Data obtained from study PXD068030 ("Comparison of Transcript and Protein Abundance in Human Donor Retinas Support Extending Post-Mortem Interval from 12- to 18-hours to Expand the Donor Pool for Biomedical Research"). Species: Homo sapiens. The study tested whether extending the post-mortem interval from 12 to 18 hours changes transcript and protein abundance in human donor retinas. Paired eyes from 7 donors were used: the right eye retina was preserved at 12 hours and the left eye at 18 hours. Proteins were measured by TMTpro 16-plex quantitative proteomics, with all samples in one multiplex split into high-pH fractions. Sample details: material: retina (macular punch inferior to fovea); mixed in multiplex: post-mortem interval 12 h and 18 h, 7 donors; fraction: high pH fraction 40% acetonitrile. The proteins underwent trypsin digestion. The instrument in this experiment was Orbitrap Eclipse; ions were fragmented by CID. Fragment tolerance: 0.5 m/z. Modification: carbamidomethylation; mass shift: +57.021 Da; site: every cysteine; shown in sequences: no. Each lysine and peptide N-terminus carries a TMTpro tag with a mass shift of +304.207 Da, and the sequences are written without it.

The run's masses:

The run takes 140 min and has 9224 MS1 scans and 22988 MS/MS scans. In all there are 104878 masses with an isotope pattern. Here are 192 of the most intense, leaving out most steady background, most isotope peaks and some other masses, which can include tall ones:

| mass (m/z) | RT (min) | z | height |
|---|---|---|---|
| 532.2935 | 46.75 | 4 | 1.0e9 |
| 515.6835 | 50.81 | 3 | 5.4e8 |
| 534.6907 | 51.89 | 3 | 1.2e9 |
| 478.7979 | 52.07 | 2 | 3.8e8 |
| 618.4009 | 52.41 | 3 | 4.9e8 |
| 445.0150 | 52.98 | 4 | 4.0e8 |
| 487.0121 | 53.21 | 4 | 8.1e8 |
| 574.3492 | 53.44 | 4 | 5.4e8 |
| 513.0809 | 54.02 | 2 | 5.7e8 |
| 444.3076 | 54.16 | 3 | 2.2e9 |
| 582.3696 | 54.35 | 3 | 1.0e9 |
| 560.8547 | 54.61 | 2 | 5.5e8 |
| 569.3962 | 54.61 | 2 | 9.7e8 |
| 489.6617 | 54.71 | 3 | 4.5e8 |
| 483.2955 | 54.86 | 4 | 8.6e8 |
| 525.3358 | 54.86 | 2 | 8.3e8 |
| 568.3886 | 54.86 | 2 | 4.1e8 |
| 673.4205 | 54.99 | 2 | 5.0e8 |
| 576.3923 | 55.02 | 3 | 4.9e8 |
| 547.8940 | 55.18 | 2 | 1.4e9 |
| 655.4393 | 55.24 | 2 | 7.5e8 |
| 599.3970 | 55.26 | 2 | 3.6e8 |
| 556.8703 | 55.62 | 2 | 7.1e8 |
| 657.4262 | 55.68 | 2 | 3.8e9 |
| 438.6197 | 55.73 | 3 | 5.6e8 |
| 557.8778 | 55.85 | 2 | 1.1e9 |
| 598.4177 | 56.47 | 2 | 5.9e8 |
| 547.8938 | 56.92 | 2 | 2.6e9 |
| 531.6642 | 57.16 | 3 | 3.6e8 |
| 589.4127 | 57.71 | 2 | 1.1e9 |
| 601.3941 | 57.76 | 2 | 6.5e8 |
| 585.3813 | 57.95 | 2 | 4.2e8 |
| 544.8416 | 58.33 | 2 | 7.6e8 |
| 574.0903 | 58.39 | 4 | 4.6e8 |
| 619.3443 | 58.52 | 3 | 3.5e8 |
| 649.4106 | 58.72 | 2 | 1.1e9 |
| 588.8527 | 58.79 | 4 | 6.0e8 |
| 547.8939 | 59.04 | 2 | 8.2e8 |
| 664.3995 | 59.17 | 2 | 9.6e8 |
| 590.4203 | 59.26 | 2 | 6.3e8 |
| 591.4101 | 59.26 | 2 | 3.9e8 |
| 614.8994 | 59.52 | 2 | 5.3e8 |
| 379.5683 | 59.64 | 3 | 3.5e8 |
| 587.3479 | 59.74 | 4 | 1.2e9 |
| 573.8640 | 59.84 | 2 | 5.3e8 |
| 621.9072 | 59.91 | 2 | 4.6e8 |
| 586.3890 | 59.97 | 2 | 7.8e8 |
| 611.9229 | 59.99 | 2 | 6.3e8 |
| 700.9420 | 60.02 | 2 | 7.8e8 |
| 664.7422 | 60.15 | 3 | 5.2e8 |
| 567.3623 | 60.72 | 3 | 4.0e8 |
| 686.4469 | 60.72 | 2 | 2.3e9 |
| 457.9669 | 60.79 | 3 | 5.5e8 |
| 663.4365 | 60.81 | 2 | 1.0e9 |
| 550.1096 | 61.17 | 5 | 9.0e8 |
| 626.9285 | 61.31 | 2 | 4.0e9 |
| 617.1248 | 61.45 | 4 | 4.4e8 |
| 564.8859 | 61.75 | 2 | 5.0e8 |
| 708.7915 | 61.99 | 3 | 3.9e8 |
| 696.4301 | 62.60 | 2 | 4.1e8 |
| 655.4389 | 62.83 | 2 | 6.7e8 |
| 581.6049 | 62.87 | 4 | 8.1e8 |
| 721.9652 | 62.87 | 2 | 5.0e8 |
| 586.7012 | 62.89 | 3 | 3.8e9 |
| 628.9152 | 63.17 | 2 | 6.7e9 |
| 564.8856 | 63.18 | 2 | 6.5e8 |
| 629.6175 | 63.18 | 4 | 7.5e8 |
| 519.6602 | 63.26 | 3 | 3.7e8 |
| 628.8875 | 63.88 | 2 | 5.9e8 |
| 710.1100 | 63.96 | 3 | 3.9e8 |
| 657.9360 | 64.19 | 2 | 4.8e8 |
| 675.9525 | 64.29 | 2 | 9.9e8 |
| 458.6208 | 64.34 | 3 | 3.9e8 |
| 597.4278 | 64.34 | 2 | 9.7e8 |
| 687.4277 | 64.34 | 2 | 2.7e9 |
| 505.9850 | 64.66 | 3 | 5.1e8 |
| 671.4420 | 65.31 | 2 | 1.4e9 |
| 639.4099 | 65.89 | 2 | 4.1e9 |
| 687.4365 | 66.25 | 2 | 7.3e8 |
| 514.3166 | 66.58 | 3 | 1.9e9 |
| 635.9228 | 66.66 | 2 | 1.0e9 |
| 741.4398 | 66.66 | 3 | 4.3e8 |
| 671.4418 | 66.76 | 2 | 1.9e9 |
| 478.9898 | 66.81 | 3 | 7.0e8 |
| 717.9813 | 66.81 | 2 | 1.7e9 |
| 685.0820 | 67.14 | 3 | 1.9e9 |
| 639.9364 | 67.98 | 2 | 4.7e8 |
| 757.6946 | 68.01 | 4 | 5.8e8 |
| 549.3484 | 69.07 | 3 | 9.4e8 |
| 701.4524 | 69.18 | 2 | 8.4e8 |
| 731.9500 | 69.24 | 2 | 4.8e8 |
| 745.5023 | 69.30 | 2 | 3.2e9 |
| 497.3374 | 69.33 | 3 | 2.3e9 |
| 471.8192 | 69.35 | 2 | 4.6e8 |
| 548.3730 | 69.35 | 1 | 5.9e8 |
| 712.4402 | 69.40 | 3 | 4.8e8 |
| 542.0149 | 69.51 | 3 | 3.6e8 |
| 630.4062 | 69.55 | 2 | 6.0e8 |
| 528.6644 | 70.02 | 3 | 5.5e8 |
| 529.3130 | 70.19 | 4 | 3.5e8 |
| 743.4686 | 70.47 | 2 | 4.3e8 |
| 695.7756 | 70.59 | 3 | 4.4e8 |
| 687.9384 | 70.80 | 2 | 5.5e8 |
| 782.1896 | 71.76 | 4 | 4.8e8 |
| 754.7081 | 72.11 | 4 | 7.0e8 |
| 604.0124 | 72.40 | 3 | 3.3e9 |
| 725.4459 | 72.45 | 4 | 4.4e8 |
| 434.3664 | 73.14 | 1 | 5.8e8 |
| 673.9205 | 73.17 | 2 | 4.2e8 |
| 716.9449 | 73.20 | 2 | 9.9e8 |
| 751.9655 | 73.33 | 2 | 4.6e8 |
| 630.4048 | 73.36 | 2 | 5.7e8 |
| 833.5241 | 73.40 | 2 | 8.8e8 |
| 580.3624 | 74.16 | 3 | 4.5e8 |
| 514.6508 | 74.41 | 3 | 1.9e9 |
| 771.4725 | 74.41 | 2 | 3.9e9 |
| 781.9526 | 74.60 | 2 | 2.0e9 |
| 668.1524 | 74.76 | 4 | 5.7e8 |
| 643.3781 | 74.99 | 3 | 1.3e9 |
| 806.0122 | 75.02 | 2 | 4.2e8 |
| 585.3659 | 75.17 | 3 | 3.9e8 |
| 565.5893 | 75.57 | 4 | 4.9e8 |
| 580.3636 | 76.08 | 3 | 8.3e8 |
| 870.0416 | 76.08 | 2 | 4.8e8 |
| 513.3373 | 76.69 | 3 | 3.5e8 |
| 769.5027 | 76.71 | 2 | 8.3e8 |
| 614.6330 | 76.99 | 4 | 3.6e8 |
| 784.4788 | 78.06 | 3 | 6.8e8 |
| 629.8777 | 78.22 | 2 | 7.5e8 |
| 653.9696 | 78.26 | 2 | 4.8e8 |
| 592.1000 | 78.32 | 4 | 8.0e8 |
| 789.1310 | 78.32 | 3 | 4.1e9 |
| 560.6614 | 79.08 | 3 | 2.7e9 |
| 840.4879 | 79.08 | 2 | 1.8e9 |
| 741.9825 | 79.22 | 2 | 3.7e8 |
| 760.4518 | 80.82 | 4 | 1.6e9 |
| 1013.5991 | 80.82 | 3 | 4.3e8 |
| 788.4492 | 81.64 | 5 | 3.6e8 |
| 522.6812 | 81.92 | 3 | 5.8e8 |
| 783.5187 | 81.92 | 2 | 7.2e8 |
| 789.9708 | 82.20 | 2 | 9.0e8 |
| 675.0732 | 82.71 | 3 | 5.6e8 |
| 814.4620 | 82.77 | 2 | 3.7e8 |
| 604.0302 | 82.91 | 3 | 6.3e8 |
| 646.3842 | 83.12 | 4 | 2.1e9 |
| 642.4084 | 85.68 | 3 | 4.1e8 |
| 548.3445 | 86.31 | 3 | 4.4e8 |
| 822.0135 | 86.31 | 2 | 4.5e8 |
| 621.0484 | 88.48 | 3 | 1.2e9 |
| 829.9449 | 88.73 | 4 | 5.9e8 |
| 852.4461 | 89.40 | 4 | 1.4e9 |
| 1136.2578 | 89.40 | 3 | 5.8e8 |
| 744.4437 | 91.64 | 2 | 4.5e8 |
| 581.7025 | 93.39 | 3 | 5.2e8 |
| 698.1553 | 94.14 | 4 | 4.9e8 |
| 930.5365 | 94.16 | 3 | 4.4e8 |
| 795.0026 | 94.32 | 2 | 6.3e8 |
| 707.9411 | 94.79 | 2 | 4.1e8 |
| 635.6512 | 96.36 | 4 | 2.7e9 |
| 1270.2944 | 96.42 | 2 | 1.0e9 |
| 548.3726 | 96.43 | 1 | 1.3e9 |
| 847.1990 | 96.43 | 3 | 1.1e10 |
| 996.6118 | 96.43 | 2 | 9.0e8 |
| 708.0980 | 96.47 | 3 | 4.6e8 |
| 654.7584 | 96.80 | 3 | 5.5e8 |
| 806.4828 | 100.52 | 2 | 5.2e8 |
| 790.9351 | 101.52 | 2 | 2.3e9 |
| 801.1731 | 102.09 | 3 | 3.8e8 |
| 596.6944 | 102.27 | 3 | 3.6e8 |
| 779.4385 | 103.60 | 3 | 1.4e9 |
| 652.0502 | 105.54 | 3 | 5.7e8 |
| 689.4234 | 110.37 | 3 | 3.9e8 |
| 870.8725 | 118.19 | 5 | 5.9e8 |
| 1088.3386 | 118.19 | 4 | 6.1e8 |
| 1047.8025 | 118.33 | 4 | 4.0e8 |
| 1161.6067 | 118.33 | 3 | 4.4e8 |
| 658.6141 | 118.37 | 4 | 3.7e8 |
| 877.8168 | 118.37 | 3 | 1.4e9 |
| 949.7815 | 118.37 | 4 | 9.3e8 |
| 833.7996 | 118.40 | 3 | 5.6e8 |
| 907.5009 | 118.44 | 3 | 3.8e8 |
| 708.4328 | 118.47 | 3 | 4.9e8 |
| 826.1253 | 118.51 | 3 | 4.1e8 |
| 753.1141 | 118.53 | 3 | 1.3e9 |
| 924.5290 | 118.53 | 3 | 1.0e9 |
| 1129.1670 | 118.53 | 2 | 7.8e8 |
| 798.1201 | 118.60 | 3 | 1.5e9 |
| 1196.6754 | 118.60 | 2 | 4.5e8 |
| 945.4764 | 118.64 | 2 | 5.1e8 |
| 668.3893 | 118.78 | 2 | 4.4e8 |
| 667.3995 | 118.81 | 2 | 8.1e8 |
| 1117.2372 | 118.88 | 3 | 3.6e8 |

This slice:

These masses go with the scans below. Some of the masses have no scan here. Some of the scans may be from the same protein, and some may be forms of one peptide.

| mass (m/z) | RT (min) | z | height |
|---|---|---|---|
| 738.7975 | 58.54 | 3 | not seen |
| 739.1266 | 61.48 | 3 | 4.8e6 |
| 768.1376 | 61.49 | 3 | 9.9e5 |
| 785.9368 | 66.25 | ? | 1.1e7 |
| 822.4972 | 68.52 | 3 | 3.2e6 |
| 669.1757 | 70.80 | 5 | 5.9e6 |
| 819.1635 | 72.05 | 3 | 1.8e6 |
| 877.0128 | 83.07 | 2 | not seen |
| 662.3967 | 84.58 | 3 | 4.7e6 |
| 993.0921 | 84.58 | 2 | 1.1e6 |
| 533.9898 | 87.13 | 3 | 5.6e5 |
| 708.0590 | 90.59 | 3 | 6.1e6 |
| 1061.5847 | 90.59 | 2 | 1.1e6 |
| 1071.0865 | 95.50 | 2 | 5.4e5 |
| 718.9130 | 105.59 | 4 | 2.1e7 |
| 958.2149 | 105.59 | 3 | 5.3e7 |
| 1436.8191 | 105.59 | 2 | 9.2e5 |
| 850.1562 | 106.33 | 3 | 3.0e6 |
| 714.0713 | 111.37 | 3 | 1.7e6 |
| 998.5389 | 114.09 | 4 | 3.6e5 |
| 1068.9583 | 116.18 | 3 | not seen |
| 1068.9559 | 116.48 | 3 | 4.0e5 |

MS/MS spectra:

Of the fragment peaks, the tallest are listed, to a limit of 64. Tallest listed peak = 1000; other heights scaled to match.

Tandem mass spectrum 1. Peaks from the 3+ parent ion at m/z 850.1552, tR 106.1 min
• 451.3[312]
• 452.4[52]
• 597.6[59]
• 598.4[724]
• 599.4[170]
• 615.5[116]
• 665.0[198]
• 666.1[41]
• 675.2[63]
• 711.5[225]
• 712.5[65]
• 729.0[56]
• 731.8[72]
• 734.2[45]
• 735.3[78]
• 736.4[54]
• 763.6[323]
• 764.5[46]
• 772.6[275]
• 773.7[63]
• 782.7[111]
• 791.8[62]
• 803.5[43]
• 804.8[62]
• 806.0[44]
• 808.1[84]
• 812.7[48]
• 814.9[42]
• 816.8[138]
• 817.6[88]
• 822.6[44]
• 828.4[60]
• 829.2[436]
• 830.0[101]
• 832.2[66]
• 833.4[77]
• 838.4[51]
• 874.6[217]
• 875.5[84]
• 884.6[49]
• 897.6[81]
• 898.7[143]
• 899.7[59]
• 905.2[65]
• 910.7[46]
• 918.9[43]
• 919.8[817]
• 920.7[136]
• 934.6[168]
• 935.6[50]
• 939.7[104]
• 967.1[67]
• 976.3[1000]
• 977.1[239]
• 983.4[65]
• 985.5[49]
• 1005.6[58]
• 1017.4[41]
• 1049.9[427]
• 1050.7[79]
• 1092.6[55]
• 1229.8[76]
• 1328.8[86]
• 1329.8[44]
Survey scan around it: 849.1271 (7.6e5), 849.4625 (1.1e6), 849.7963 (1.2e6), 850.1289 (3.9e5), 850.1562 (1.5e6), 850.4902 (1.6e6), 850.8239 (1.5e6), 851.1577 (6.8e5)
Ions assigned: 451.3 = y1; 452.4 = y1 isotope; 598.4 = y2; 599.4 = y2 isotope; 615.5 = b9^2+; 665.0 = b10^2+; 711.5 = y3; 712.5 = y3 isotope; 729.0 = b11^2+; 763.6 = b12-H2O^2+; 772.6 = b12^2+; 803.5 = b5; 808.1 = y11^2+; 829.2 = b13-H2O^2+; 874.6 = y4; 875.5 = y4 isotope; 919.8 = b14^2+; 934.6 = b6; 935.6 = b6 isotope; 976.3 = b15^2+; 1005.6 = y5; 1049.9 = b16^2+; 1092.6 = y6; 1229.8 = b9; 1328.8 = b10; 1329.8 = b10 isotope
Top candidate: SLGLQMPVVVQSMYIFK
Certainty: near certain
Could also be: nothing close

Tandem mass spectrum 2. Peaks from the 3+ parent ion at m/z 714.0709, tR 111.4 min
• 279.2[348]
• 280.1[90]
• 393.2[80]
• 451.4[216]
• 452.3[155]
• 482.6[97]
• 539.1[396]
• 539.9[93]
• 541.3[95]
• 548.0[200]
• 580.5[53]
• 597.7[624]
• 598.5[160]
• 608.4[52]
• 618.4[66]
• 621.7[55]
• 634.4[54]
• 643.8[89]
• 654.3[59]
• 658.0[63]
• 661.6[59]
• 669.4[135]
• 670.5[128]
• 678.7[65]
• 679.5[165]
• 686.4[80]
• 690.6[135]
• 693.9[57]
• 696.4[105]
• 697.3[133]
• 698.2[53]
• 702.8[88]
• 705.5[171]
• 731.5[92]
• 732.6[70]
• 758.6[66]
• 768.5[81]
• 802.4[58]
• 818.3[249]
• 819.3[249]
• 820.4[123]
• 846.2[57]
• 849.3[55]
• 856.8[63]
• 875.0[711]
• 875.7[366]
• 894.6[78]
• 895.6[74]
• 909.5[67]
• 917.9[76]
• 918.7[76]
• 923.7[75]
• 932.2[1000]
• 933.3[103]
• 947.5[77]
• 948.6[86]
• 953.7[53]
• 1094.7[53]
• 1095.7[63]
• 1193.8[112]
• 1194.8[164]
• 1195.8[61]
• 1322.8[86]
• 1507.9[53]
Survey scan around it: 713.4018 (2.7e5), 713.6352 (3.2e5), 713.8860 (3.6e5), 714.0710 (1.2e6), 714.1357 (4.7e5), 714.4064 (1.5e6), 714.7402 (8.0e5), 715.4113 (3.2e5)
Ions assigned: 279.2 = y2; 393.2 = y3; 548.0 = b7^2+; 597.7 = b8^2+; 618.4 = b3; 634.4 = y5; 661.6 = b9^2+; 731.5 = b4; 818.3 = b12^2+; 819.3 = y7; 820.4 = y7 isotope; 875.0 = b13^2+; 894.6 = b5; 947.5 = y8; 953.7 = a6; 1094.7 = b7; 1193.8 = b8
Top candidate: ITVLYSLVQGQQLNPY
Certainty: very likely
Could also be: nothing close

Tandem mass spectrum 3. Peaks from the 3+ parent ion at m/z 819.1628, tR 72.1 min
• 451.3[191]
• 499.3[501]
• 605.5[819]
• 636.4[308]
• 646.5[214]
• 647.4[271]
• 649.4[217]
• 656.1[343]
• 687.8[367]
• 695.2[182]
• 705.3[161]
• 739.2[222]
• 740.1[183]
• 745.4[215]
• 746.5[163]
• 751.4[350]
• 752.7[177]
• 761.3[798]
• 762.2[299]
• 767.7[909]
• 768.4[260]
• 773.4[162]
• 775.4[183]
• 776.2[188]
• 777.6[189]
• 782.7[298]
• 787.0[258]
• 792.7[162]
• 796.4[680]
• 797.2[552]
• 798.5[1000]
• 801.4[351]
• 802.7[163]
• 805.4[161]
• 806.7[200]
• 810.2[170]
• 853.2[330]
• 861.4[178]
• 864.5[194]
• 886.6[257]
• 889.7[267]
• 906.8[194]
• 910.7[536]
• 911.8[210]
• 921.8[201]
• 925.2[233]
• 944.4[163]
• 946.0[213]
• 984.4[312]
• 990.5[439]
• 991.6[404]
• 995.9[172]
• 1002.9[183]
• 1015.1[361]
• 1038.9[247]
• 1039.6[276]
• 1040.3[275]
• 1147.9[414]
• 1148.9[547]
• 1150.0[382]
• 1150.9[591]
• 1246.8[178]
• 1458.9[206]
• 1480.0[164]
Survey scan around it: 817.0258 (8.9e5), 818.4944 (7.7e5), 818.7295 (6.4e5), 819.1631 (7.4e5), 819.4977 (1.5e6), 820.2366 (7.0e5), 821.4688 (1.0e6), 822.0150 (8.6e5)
Ions assigned: 451.3 = y1; 499.3 = b3^2+; 605.5 = b5^2+; 636.4 = y3; 656.1 = b6^2+; 751.4 = y4; 761.3 = b8^2+; 796.4 = b9^2+; 853.2 = b10^2+; 864.5 = y5; 910.7 = b11^2+; 946.0 = b12^2+; 1002.9 = b13^2+; 1246.8 = y9; 1458.9 = y11
Top candidate: KLFPDTPLALDANK
Certainty: near certain
Could also be: nothing close

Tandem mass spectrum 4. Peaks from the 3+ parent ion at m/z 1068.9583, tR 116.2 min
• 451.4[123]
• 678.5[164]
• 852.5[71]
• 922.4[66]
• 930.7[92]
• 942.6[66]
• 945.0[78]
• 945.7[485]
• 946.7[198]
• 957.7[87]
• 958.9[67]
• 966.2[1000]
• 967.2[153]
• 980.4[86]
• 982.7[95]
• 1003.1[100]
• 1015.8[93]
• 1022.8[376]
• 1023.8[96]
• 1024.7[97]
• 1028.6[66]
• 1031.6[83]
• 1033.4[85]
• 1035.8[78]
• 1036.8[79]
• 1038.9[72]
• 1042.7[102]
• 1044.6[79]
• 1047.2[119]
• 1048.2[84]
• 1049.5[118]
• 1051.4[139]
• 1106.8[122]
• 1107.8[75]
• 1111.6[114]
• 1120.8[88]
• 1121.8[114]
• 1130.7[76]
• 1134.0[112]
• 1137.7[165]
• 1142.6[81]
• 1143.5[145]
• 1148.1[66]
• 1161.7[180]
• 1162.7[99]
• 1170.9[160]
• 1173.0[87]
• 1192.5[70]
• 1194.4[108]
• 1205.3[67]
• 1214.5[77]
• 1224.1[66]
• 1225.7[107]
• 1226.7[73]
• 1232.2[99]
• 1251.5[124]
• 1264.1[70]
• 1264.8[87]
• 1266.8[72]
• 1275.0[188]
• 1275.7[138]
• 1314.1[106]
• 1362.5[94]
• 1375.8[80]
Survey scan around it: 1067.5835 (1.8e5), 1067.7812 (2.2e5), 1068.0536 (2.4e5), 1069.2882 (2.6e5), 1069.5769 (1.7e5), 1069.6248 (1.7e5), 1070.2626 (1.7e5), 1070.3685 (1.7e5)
Ions assigned: 451.4 = y1; 678.5 = y3; 930.7 = b13^2+; 945.7 = y6; 946.7 = y6 isotope; 966.2 = b14^2+; 1022.8 = b15^2+; 1106.8 = b7 or y17^2+; 1121.8 = b17-H2O^2+; 1130.7 = b17^2+; 1161.7 = y8; 1162.7 = y8 isotope; 1314.1 = b21^2+
Top candidate: IYVAELIQQLQQQALSEPAVVQK
Certainty: very likely
Could also be: nothing close

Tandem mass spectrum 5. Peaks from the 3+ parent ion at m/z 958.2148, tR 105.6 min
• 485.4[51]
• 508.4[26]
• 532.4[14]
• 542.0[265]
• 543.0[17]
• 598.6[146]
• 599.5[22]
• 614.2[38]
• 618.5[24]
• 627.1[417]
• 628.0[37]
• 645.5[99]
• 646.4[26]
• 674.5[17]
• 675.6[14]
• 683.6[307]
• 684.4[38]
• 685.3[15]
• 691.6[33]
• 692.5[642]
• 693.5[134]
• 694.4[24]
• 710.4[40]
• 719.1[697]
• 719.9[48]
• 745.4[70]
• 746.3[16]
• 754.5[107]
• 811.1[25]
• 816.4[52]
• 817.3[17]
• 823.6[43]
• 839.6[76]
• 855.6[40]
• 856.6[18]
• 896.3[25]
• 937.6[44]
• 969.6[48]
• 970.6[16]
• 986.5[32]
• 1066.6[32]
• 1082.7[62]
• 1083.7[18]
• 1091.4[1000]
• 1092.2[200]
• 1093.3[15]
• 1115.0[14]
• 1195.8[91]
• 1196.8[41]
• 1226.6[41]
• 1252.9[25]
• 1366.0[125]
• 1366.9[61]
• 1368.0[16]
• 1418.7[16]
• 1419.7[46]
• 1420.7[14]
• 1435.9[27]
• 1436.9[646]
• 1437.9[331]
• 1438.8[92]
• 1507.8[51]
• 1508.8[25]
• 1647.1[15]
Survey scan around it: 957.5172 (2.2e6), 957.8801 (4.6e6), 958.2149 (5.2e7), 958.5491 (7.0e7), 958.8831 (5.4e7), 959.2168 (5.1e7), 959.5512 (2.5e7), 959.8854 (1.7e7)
Ions assigned: 508.4 = y2; 532.4 = b2; 542.0 = b7^2+; 598.6 = b8^2+; 627.1 = b9^2+; 645.5 = b3; 646.4 = b3 isotope; 683.6 = b10^2+; 692.5 = y4; 693.5 = y4 isotope; 719.1 = y10^2+ or b11^2+; 745.4 = y11-H2O^2+; 754.5 = y11^2+; 811.1 = y12^2+; 823.6 = y5; 839.6 = y13^2+; 855.6 = b5; 856.6 = b5 isotope; 896.3 = y14^2+; 937.6 = y6; 969.6 = b6; 970.6 = b6 isotope; 1066.6 = y7; 1082.7 = b7; 1083.7 = b7 isotope; 1091.4 = b17^2+; 1195.8 = b8; 1196.8 = b8 isotope; 1226.6 = y8; 1252.9 = b9; 1366.0 = b10; 1366.9 = b10 isotope; 1419.7 = y10-NH3; 1420.7 = y10-NH3 isotope; 1436.9 = b11 or y10; 1507.8 = y11; 1508.8 = y11 isotope; 1647.1 = b13
Top candidate: LNLPINIIGLAPLCENMPSGK
Certainty: near certain
Could also be: nothing close

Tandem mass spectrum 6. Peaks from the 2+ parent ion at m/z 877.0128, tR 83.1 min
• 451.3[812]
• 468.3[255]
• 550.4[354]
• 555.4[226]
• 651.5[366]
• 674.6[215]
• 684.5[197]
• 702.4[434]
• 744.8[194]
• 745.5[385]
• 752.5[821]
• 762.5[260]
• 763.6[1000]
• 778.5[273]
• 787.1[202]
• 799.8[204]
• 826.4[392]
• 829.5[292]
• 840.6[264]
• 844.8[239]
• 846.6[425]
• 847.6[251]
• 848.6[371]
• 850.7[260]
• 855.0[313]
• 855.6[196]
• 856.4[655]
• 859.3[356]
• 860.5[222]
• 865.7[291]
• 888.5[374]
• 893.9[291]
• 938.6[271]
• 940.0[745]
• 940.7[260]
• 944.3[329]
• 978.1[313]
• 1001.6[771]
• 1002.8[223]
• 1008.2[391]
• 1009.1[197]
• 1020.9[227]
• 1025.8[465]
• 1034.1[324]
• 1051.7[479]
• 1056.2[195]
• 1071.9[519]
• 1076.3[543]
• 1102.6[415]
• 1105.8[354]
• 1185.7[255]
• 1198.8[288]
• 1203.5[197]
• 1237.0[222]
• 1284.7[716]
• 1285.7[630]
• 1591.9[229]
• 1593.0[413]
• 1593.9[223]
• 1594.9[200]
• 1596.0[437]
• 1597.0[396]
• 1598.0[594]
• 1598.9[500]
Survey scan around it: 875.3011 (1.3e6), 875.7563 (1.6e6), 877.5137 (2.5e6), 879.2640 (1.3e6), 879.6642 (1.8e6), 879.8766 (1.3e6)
Ions assigned: 451.3 = y1; 468.3 = b1; 550.4 = y2; 555.4 = b2; 651.5 = y3; 684.5 = b3-H2O; 702.4 = b3; 752.5 = y4; 865.7 = y5; 888.5 = b4; 1001.6 = b5; 1051.7 = y6; 1102.6 = b6; 1185.7 = b7-H2O; 1198.8 = y7; 1284.7 = b8-H2O; 1285.7 = y8
Top candidate: YSFWLTTVK
Certainty: near certain
Could also be: nothing close

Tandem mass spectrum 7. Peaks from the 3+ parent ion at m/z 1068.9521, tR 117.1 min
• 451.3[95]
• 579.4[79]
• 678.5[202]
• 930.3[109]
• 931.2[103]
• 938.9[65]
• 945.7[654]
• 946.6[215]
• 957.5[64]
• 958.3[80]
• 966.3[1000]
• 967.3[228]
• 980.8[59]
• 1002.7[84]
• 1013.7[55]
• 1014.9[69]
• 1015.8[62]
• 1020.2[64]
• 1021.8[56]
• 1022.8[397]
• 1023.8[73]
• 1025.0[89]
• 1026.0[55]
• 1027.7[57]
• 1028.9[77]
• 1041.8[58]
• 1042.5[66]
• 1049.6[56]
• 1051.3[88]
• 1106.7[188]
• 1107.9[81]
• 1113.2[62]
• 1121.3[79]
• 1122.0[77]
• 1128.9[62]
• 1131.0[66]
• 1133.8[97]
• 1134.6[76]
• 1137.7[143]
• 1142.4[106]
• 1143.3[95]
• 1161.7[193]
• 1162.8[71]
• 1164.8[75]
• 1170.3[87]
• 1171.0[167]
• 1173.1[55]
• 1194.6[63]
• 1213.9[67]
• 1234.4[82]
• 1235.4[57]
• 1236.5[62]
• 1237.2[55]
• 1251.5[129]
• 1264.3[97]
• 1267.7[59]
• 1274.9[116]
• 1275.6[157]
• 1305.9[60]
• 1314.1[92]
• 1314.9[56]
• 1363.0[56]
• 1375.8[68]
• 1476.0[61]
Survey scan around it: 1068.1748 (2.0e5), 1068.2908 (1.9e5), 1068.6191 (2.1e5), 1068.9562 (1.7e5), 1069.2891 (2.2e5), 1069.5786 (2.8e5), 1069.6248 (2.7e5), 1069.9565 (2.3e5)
Same precursor as scan 4. The peaks in common include that scan's b14^2+, b15^2+, b21^2+, y1, y3, y6 and y8.
Ions assigned: 451.3 = y1; 579.4 = y2; 678.5 = y3; 945.7 = y6; 946.6 = y6 isotope; 966.3 = b14^2+; 1013.7 = b15-H2O^2+; 1022.8 = b15^2+; 1106.7 = b7 or y17^2+; 1161.7 = y8; 1162.8 = y8 isotope; 1170.3 = b18-H2O^2+; 1264.3 = b20^2+; 1274.9 = y9; 1314.1 = b21^2+; 1476.0 = b10
Top candidate: IYVAELIQQLQQQALSEPAVVQK
Certainty: near certain
Could also be: nothing close

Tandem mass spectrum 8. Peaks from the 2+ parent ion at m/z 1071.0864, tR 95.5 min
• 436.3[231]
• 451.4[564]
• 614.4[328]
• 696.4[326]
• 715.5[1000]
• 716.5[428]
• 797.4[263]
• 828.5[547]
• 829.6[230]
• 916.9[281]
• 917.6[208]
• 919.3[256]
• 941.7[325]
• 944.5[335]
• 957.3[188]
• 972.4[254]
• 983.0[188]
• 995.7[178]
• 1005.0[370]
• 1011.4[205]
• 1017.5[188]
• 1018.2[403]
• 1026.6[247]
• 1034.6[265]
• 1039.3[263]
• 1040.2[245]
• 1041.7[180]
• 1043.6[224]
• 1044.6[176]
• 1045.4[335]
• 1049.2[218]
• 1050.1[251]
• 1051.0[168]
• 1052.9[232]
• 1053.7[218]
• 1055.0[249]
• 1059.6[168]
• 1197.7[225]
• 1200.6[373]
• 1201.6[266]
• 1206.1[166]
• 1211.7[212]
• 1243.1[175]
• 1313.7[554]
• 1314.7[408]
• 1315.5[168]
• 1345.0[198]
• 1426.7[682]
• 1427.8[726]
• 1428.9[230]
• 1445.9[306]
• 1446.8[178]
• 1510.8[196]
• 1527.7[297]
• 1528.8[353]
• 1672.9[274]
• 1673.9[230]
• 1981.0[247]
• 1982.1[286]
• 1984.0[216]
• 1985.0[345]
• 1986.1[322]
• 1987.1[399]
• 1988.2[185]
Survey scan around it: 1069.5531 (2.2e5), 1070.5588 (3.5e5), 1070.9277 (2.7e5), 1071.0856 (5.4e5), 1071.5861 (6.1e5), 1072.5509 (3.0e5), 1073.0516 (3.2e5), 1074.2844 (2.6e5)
Ions assigned: 436.3 = b1; 451.4 = y1; 614.4 = y2; 696.4 = b3; 715.5 = y3; 716.5 = y3 isotope; 797.4 = b4; 828.5 = y4; 829.6 = y4 isotope; 941.7 = y5; 944.5 = b5; 1197.7 = y7; 1200.6 = b7; 1201.6 = b7 isotope; 1313.7 = b8; 1314.7 = b8 isotope; 1426.7 = b9; 1445.9 = y9; 1446.8 = y9 isotope; 1510.8 = b10-NH3; 1527.7 = b10; 1528.8 = b10 isotope; 1672.9 = b11-H2O; 1673.9 = b11-H2O isotope
Top candidate: MMETFQQLITYK
Certainty: near certain
Could also be: nothing close

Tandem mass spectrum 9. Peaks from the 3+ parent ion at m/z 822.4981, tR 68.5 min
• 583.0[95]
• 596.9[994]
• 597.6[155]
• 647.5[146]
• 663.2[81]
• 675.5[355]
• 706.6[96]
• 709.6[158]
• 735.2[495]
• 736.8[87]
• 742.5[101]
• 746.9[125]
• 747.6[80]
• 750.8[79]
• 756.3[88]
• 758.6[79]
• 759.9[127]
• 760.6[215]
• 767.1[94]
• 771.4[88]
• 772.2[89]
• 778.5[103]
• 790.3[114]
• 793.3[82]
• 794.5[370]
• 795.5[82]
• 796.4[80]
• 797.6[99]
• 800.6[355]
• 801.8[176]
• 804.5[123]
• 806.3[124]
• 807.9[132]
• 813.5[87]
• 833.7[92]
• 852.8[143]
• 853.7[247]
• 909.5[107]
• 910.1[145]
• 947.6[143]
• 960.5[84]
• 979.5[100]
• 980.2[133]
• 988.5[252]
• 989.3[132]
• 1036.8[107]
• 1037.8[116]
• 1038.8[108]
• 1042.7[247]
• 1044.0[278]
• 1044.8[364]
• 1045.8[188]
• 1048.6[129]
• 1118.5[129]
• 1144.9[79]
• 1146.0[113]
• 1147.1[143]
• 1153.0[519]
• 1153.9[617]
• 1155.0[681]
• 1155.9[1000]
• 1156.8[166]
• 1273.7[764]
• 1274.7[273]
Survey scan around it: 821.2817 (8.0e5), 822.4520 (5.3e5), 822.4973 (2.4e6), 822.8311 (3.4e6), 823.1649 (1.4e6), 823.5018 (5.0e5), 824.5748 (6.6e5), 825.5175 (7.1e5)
Ions assigned: 596.9 = b6^2+; 647.5 = b4; 709.6 = b8^2+; 742.5 = b5-H2O; 750.8 = b9-H2O^2+; 760.6 = b5; 800.6 = y7; 801.8 = y7 isotope; 833.7 = b10^2+; 853.7 = y12^2+; 910.1 = y13^2+; 947.6 = y8; 1048.6 = y9; 1273.7 = y11; 1274.7 = y11 isotope
Top candidate: AGLTLKPQTFPLTVTNR
Certainty: near certain
Could also be: nothing close

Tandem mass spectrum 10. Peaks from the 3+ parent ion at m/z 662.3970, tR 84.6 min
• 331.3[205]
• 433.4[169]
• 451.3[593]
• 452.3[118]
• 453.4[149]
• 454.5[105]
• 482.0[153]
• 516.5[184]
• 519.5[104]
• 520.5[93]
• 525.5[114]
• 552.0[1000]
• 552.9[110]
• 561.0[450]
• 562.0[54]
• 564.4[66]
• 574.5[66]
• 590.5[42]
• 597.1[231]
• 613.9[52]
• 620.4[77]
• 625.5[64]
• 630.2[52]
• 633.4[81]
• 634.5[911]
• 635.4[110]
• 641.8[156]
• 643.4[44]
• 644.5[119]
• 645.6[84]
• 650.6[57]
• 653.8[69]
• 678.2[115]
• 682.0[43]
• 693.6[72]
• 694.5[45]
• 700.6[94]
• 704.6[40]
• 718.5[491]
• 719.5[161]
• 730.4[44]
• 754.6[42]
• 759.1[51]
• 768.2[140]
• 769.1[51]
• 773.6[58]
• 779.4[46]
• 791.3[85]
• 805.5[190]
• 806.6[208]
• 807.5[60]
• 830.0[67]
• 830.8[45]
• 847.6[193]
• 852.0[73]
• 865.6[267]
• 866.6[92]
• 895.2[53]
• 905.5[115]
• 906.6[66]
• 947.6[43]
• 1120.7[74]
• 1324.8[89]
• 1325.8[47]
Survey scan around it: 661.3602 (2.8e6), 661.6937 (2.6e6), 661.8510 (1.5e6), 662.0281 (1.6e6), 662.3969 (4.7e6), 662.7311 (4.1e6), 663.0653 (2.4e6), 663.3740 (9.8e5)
Ions assigned: 331.3 = y3^2+; 433.4 = y5^2+ or y1-H2O; 451.3 = y1; 452.3 = y1 isotope; 453.4 = b6^2+; 482.0 = b7^2+; 516.5 = b8-H2O^2+; 525.5 = b8^2+; 552.0 = b9-H2O^2+; 561.0 = b9^2+; 564.4 = y2; 590.5 = y9^2+; 625.5 = b10-H2O^2+; 634.5 = b10^2+; 643.4 = y3-H2O; 644.5 = y3-NH3; 718.5 = y4; 719.5 = y4 isotope; 759.1 = b13-H2O^2+; 768.2 = b13^2+; 806.6 = b5; 807.5 = b5 isotope; 847.6 = y5-H2O; 865.6 = y5; 866.6 = y5 isotope; 905.5 = b6; 906.6 = b6 isotope; 1120.7 = b9; 1324.8 = b11; 1325.8 = b11 isotope
Top candidate: MSGLIVGSAFGPIK
Certainty: near certain
Could also be: nothing close

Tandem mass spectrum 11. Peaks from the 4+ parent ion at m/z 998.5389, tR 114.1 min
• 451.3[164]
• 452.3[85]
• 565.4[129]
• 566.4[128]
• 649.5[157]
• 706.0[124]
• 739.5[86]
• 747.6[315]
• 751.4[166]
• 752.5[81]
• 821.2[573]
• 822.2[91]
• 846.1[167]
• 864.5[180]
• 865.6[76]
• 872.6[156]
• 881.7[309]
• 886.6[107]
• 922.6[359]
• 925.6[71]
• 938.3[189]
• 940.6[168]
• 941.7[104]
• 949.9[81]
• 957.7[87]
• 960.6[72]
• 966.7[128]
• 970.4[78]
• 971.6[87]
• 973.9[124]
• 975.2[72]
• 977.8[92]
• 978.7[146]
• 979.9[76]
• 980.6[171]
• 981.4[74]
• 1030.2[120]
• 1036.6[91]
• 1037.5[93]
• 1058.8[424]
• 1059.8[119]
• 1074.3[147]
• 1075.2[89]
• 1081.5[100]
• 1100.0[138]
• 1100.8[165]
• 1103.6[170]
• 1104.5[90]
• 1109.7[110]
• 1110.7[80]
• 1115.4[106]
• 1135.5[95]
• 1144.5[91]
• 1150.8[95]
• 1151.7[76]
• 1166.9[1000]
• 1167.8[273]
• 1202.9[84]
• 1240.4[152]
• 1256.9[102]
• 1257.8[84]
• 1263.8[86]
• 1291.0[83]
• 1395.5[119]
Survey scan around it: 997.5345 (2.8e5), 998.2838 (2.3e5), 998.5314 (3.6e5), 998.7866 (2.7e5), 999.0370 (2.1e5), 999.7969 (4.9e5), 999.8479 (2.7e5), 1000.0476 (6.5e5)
Ions assigned: 451.3 = y1; 565.4 = y2; 751.4 = y3; 752.5 = y3 isotope; 864.5 = y4; 865.6 = y4 isotope; 881.7 = b15^2+; 886.6 = b6; 922.6 = y13^2+; 938.3 = b16^2+; 966.7 = b17^2+; 1030.2 = y16^2+; 1058.8 = y17^2+; 1074.3 = b20^2+; 1100.8 = b8; 1115.4 = y18^2+; 1150.8 = y19^2+; 1202.9 = b23^2+; 1395.5 = y24^2+
Top candidate: VILNAATLTGAM[+15.9949]DVALGSGATGVFTNSSWLWNK with an M+1 precursor
Certainty: very likely
Could also be: nothing close

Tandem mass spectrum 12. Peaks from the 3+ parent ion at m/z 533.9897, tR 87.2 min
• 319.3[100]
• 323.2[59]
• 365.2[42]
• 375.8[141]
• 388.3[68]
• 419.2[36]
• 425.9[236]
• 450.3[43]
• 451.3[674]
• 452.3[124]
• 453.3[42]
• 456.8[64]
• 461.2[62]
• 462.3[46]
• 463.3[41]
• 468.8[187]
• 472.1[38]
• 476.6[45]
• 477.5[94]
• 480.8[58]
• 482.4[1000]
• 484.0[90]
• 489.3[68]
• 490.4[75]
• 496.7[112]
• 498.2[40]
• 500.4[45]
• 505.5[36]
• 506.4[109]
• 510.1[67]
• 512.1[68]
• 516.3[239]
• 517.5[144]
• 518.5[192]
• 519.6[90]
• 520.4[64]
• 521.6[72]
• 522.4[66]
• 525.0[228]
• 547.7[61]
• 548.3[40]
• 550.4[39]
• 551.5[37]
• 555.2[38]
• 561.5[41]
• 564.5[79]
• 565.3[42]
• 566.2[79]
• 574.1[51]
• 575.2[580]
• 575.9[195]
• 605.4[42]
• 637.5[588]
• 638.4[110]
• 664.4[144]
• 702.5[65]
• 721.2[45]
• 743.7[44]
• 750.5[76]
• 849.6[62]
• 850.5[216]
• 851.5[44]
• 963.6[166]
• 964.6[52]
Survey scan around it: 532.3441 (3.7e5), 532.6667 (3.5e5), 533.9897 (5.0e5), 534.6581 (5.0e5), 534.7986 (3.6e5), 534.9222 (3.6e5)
Ions assigned: 319.3 = y2^2+; 375.8 = y3^2+; 425.9 = b4^2+; 451.3 = y1; 452.3 = y1 isotope; 468.8 = y4^2+; 482.4 = b5^2+; 518.5 = y5^2+; 575.2 = b6^2+; 637.5 = y2; 638.4 = y2 isotope; 664.4 = b3; 750.5 = y3; 850.5 = b4; 851.5 = b4 isotope; 963.6 = b5; 964.6 = b5 isotope
Top candidate: YPVWLWK
Certainty: very likely
Could also be: nothing close

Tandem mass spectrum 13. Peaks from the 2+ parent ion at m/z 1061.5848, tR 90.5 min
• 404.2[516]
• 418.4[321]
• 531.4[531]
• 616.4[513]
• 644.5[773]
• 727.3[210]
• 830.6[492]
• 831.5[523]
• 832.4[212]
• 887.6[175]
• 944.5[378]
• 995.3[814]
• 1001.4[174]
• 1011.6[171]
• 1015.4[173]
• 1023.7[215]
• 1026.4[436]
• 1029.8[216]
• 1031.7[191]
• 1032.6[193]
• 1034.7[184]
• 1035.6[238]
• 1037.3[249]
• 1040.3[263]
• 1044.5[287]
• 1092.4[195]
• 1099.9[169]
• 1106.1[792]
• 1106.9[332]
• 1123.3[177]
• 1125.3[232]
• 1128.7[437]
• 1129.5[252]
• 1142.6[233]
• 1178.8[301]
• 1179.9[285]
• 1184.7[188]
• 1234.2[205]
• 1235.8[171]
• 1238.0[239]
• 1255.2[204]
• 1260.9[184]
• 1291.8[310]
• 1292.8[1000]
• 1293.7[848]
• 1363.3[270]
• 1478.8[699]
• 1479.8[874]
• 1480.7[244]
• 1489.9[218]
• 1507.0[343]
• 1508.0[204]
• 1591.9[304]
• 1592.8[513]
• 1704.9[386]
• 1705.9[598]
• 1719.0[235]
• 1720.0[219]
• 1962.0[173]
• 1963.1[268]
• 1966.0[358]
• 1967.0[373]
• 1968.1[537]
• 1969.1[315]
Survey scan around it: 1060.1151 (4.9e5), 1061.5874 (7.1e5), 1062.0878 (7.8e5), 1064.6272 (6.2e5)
Ions assigned: 404.2 = y4; 418.4 = b1; 531.4 = b2; 616.4 = y6 or a3; 644.5 = b3; 727.3 = y7-NH3; 830.6 = b4; 831.5 = y8; 832.4 = y8 isotope; 887.6 = b5; 944.5 = y9; 1032.6 = b6-H2O; 1178.8 = b7; 1235.8 = y11; 1291.8 = b8; 1292.8 = y12; 1293.7 = y12 isotope; 1478.8 = y13; 1489.9 = b10-NH3; 1507.0 = b10; 1508.0 = b10 isotope; 1591.9 = y14; 1704.9 = y15; 1719.0 = b12; 1720.0 = b12 isotope
Top candidate: LLLWGYQLSQPDAASR
Certainty: near certain
Could also be: nothing close

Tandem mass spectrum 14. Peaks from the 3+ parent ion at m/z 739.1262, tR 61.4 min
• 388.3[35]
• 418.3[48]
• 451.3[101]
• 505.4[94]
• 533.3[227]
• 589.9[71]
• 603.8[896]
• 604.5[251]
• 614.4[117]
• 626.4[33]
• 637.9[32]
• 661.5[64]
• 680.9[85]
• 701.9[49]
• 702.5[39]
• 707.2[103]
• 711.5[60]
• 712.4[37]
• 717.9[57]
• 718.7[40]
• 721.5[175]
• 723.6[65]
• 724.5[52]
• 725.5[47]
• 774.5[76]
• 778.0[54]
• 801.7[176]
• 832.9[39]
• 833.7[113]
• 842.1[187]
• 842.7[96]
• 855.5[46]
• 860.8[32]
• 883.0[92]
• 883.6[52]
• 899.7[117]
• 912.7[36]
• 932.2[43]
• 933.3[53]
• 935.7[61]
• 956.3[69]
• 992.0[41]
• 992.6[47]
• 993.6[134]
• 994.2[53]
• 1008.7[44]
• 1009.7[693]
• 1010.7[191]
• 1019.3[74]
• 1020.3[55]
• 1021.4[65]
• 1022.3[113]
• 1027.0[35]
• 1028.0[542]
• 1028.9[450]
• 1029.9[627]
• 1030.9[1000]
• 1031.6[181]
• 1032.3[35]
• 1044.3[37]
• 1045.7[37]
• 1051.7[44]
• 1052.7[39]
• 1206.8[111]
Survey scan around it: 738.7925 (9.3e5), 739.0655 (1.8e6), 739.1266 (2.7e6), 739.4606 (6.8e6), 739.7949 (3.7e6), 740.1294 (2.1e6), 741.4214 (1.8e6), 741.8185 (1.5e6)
Ions assigned: 418.3 = b1; 451.3 = y1; 505.4 = y6^2+ or a2; 533.3 = b2; 603.8 = b5^2+; 614.4 = y2; 661.5 = b3; 680.9 = b7^2+; 721.5 = y7^2+; 774.5 = b4; 778.0 = y8^2+; 801.7 = b9^2+; 833.7 = y9-NH3^2+; 842.1 = y9^2+; 855.5 = y4; 883.0 = b10^2+; 899.7 = y10^2+; 912.7 = y5; 992.6 = y6-NH3; 1009.7 = y6; 1010.7 = y6 isotope; 1206.8 = b5
Top candidate: LN[+0.9840]QLKPGLQYK
Certainty: near certain
Could also be: nothing close

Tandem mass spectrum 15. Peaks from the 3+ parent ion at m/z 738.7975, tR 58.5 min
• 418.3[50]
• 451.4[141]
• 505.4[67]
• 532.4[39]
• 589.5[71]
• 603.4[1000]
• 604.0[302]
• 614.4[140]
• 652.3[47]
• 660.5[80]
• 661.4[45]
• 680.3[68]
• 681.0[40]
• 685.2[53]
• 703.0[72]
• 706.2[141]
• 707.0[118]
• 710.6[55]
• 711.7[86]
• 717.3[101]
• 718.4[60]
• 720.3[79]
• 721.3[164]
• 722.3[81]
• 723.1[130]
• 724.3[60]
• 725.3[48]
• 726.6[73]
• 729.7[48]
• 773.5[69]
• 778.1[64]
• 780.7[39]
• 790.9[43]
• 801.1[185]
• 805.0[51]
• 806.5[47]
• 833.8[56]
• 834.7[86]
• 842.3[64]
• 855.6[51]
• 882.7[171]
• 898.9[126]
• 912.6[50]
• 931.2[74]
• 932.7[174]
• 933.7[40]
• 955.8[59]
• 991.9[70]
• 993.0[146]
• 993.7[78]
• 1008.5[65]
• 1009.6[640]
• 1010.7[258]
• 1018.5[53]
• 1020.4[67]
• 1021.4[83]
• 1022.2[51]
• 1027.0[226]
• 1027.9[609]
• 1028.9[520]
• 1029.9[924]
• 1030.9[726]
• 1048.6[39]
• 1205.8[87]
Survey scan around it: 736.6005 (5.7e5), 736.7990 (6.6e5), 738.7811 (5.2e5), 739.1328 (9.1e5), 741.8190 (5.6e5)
Against scan 14, this peptide measures about 0.99 Da lighter. Shared peaks include scan 14's y1, y2, y4, y5, y6, y7^2+, y8^2+ and y9^2+.
Ions assigned: 418.3 = b1; 451.4 = y1; 505.4 = y6^2+; 532.4 = b2; 603.4 = b5^2+; 614.4 = y2; 660.5 = b3; 661.4 = b3 isotope; 721.3 = y7^2+; 773.5 = b4; 778.1 = y8^2+; 801.1 = b9^2+; 842.3 = y9^2+; 855.6 = y4; 882.7 = b10^2+; 898.9 = y10^2+; 912.6 = y5; 1009.6 = y6; 1010.7 = y6 isotope; 1205.8 = b5
Top candidate: LNQLKPGLQYK
Certainty: near certain
Could also be: nothing close

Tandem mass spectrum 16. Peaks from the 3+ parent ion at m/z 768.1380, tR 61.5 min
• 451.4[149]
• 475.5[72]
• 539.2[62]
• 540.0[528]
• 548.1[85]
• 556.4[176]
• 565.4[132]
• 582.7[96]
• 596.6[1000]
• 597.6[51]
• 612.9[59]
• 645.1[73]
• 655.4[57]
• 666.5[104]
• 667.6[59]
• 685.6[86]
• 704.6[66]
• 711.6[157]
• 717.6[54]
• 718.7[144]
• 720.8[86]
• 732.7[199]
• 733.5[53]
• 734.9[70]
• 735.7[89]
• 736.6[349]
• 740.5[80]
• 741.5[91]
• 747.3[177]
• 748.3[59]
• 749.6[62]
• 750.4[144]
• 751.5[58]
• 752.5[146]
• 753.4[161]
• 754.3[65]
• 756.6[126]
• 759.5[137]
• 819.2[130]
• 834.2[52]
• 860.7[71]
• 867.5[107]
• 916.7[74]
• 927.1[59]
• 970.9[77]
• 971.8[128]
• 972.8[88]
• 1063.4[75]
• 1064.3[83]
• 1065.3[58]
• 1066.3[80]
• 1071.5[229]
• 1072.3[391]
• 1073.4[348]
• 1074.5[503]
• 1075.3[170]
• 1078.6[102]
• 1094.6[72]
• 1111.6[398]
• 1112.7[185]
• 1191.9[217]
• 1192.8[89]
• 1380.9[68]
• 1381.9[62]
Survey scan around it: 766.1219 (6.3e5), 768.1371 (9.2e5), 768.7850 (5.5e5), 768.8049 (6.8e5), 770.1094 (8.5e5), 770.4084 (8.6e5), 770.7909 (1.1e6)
Ions assigned: 451.4 = y1; 475.5 = b3^2+; 540.0 = b4^2+; 556.4 = y7^2+; 565.4 = y2; 596.6 = b5^2+; 612.9 = y8^2+; 645.1 = b6^2+; 666.5 = y3; 667.6 = y3 isotope; 718.7 = b7^2+; 753.4 = y4; 754.3 = y4 isotope; 819.2 = b9^2+; 860.7 = b10-H2O^2+; 867.5 = y5; 1078.6 = b4; 1094.6 = y7-NH3; 1111.6 = y7; 1112.7 = y7 isotope; 1191.9 = b5; 1192.8 = b5 isotope
Top candidate: KIVEIPFNSTNK
Certainty: near certain
Could also be: nothing close

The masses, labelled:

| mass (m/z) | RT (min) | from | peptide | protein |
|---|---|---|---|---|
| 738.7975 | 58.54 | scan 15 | LNQLKPGLQYK | ILF3 |
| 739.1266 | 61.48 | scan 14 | LN[+0.9840]QLKPGLQYK | ILF3 |
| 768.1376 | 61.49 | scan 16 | KIVEIPFNSTNK | ATP1A1 |
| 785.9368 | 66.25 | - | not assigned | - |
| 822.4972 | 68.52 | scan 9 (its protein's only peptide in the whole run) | AGLTLKPQTFPLTVTNR | NOMO1 (rests on one peptide) |
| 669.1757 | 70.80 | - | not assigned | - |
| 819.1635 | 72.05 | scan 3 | KLFPDTPLALDANK | ILF3 |
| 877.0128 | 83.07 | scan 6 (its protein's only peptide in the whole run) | YSFWLTTVK | COL4A4 (rests on one peptide) |
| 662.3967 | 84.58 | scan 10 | MSGLIVGSAFGPIK | GTF3C4 |
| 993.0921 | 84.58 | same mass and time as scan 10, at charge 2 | MSGLIVGSAFGPIK | GTF3C4 |
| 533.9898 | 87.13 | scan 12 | YPVWLWK | MRPL28 |
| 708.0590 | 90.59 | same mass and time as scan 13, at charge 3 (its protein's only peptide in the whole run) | LLLWGYQLSQPDAASR | ZSCAN18 (rests on one peptide) |
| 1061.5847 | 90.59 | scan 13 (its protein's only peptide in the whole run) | LLLWGYQLSQPDAASR | ZSCAN18 (rests on one peptide) |
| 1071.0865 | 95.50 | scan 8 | MMETFQQLITYK | UBE3A |
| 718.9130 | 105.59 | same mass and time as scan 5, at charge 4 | LNLPINIIGLAPLCENMPSGK | LAP3 |
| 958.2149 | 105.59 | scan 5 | LNLPINIIGLAPLCENMPSGK | LAP3 |
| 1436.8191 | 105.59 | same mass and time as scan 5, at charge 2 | LNLPINIIGLAPLCENMPSGK | LAP3 |
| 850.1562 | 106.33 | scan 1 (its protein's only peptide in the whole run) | SLGLQMPVVVQSMYIFK | PHYHD1 (rests on one peptide) |
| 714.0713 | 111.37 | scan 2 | ITVLYSLVQGQQLNPY | UBE3A |
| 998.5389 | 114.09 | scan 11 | VILNAATLTGAM[+15.9949]DVALGSGATGVFTNSSWLWNK with an M+1 precursor | LAP3 |
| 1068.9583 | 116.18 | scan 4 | IYVAELIQQLQQQALSEPAVVQK | MRPL28 |
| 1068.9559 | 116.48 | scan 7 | IYVAELIQQLQQQALSEPAVVQK | MRPL28 |

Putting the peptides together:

- Scans 2 and 8: 2 peptides of Ubiquitin-protein ligase E3A (UBE3A, Q05086). These scans cover residues 339-350 and 507-522 of its 875 residues.
- Scans 3, 14 and 15: 2 peptides of Interleukin enhancer-binding factor 3 (ILF3, Q12906). These scans cover residues 409-419 and 587-600 of its 894 residues.
- Scans 4, 7 and 12: 2 peptides of Large ribosomal subunit protein bL28m (MRPL28, Q13084). These scans cover residues 6-12 and 229-251 of its 256 residues.
- Scans 5 and 11: 2 peptides of Cytosol aminopeptidase (LAP3, P28838). These scans cover residues 322-342 and 385-417 of its 519 residues.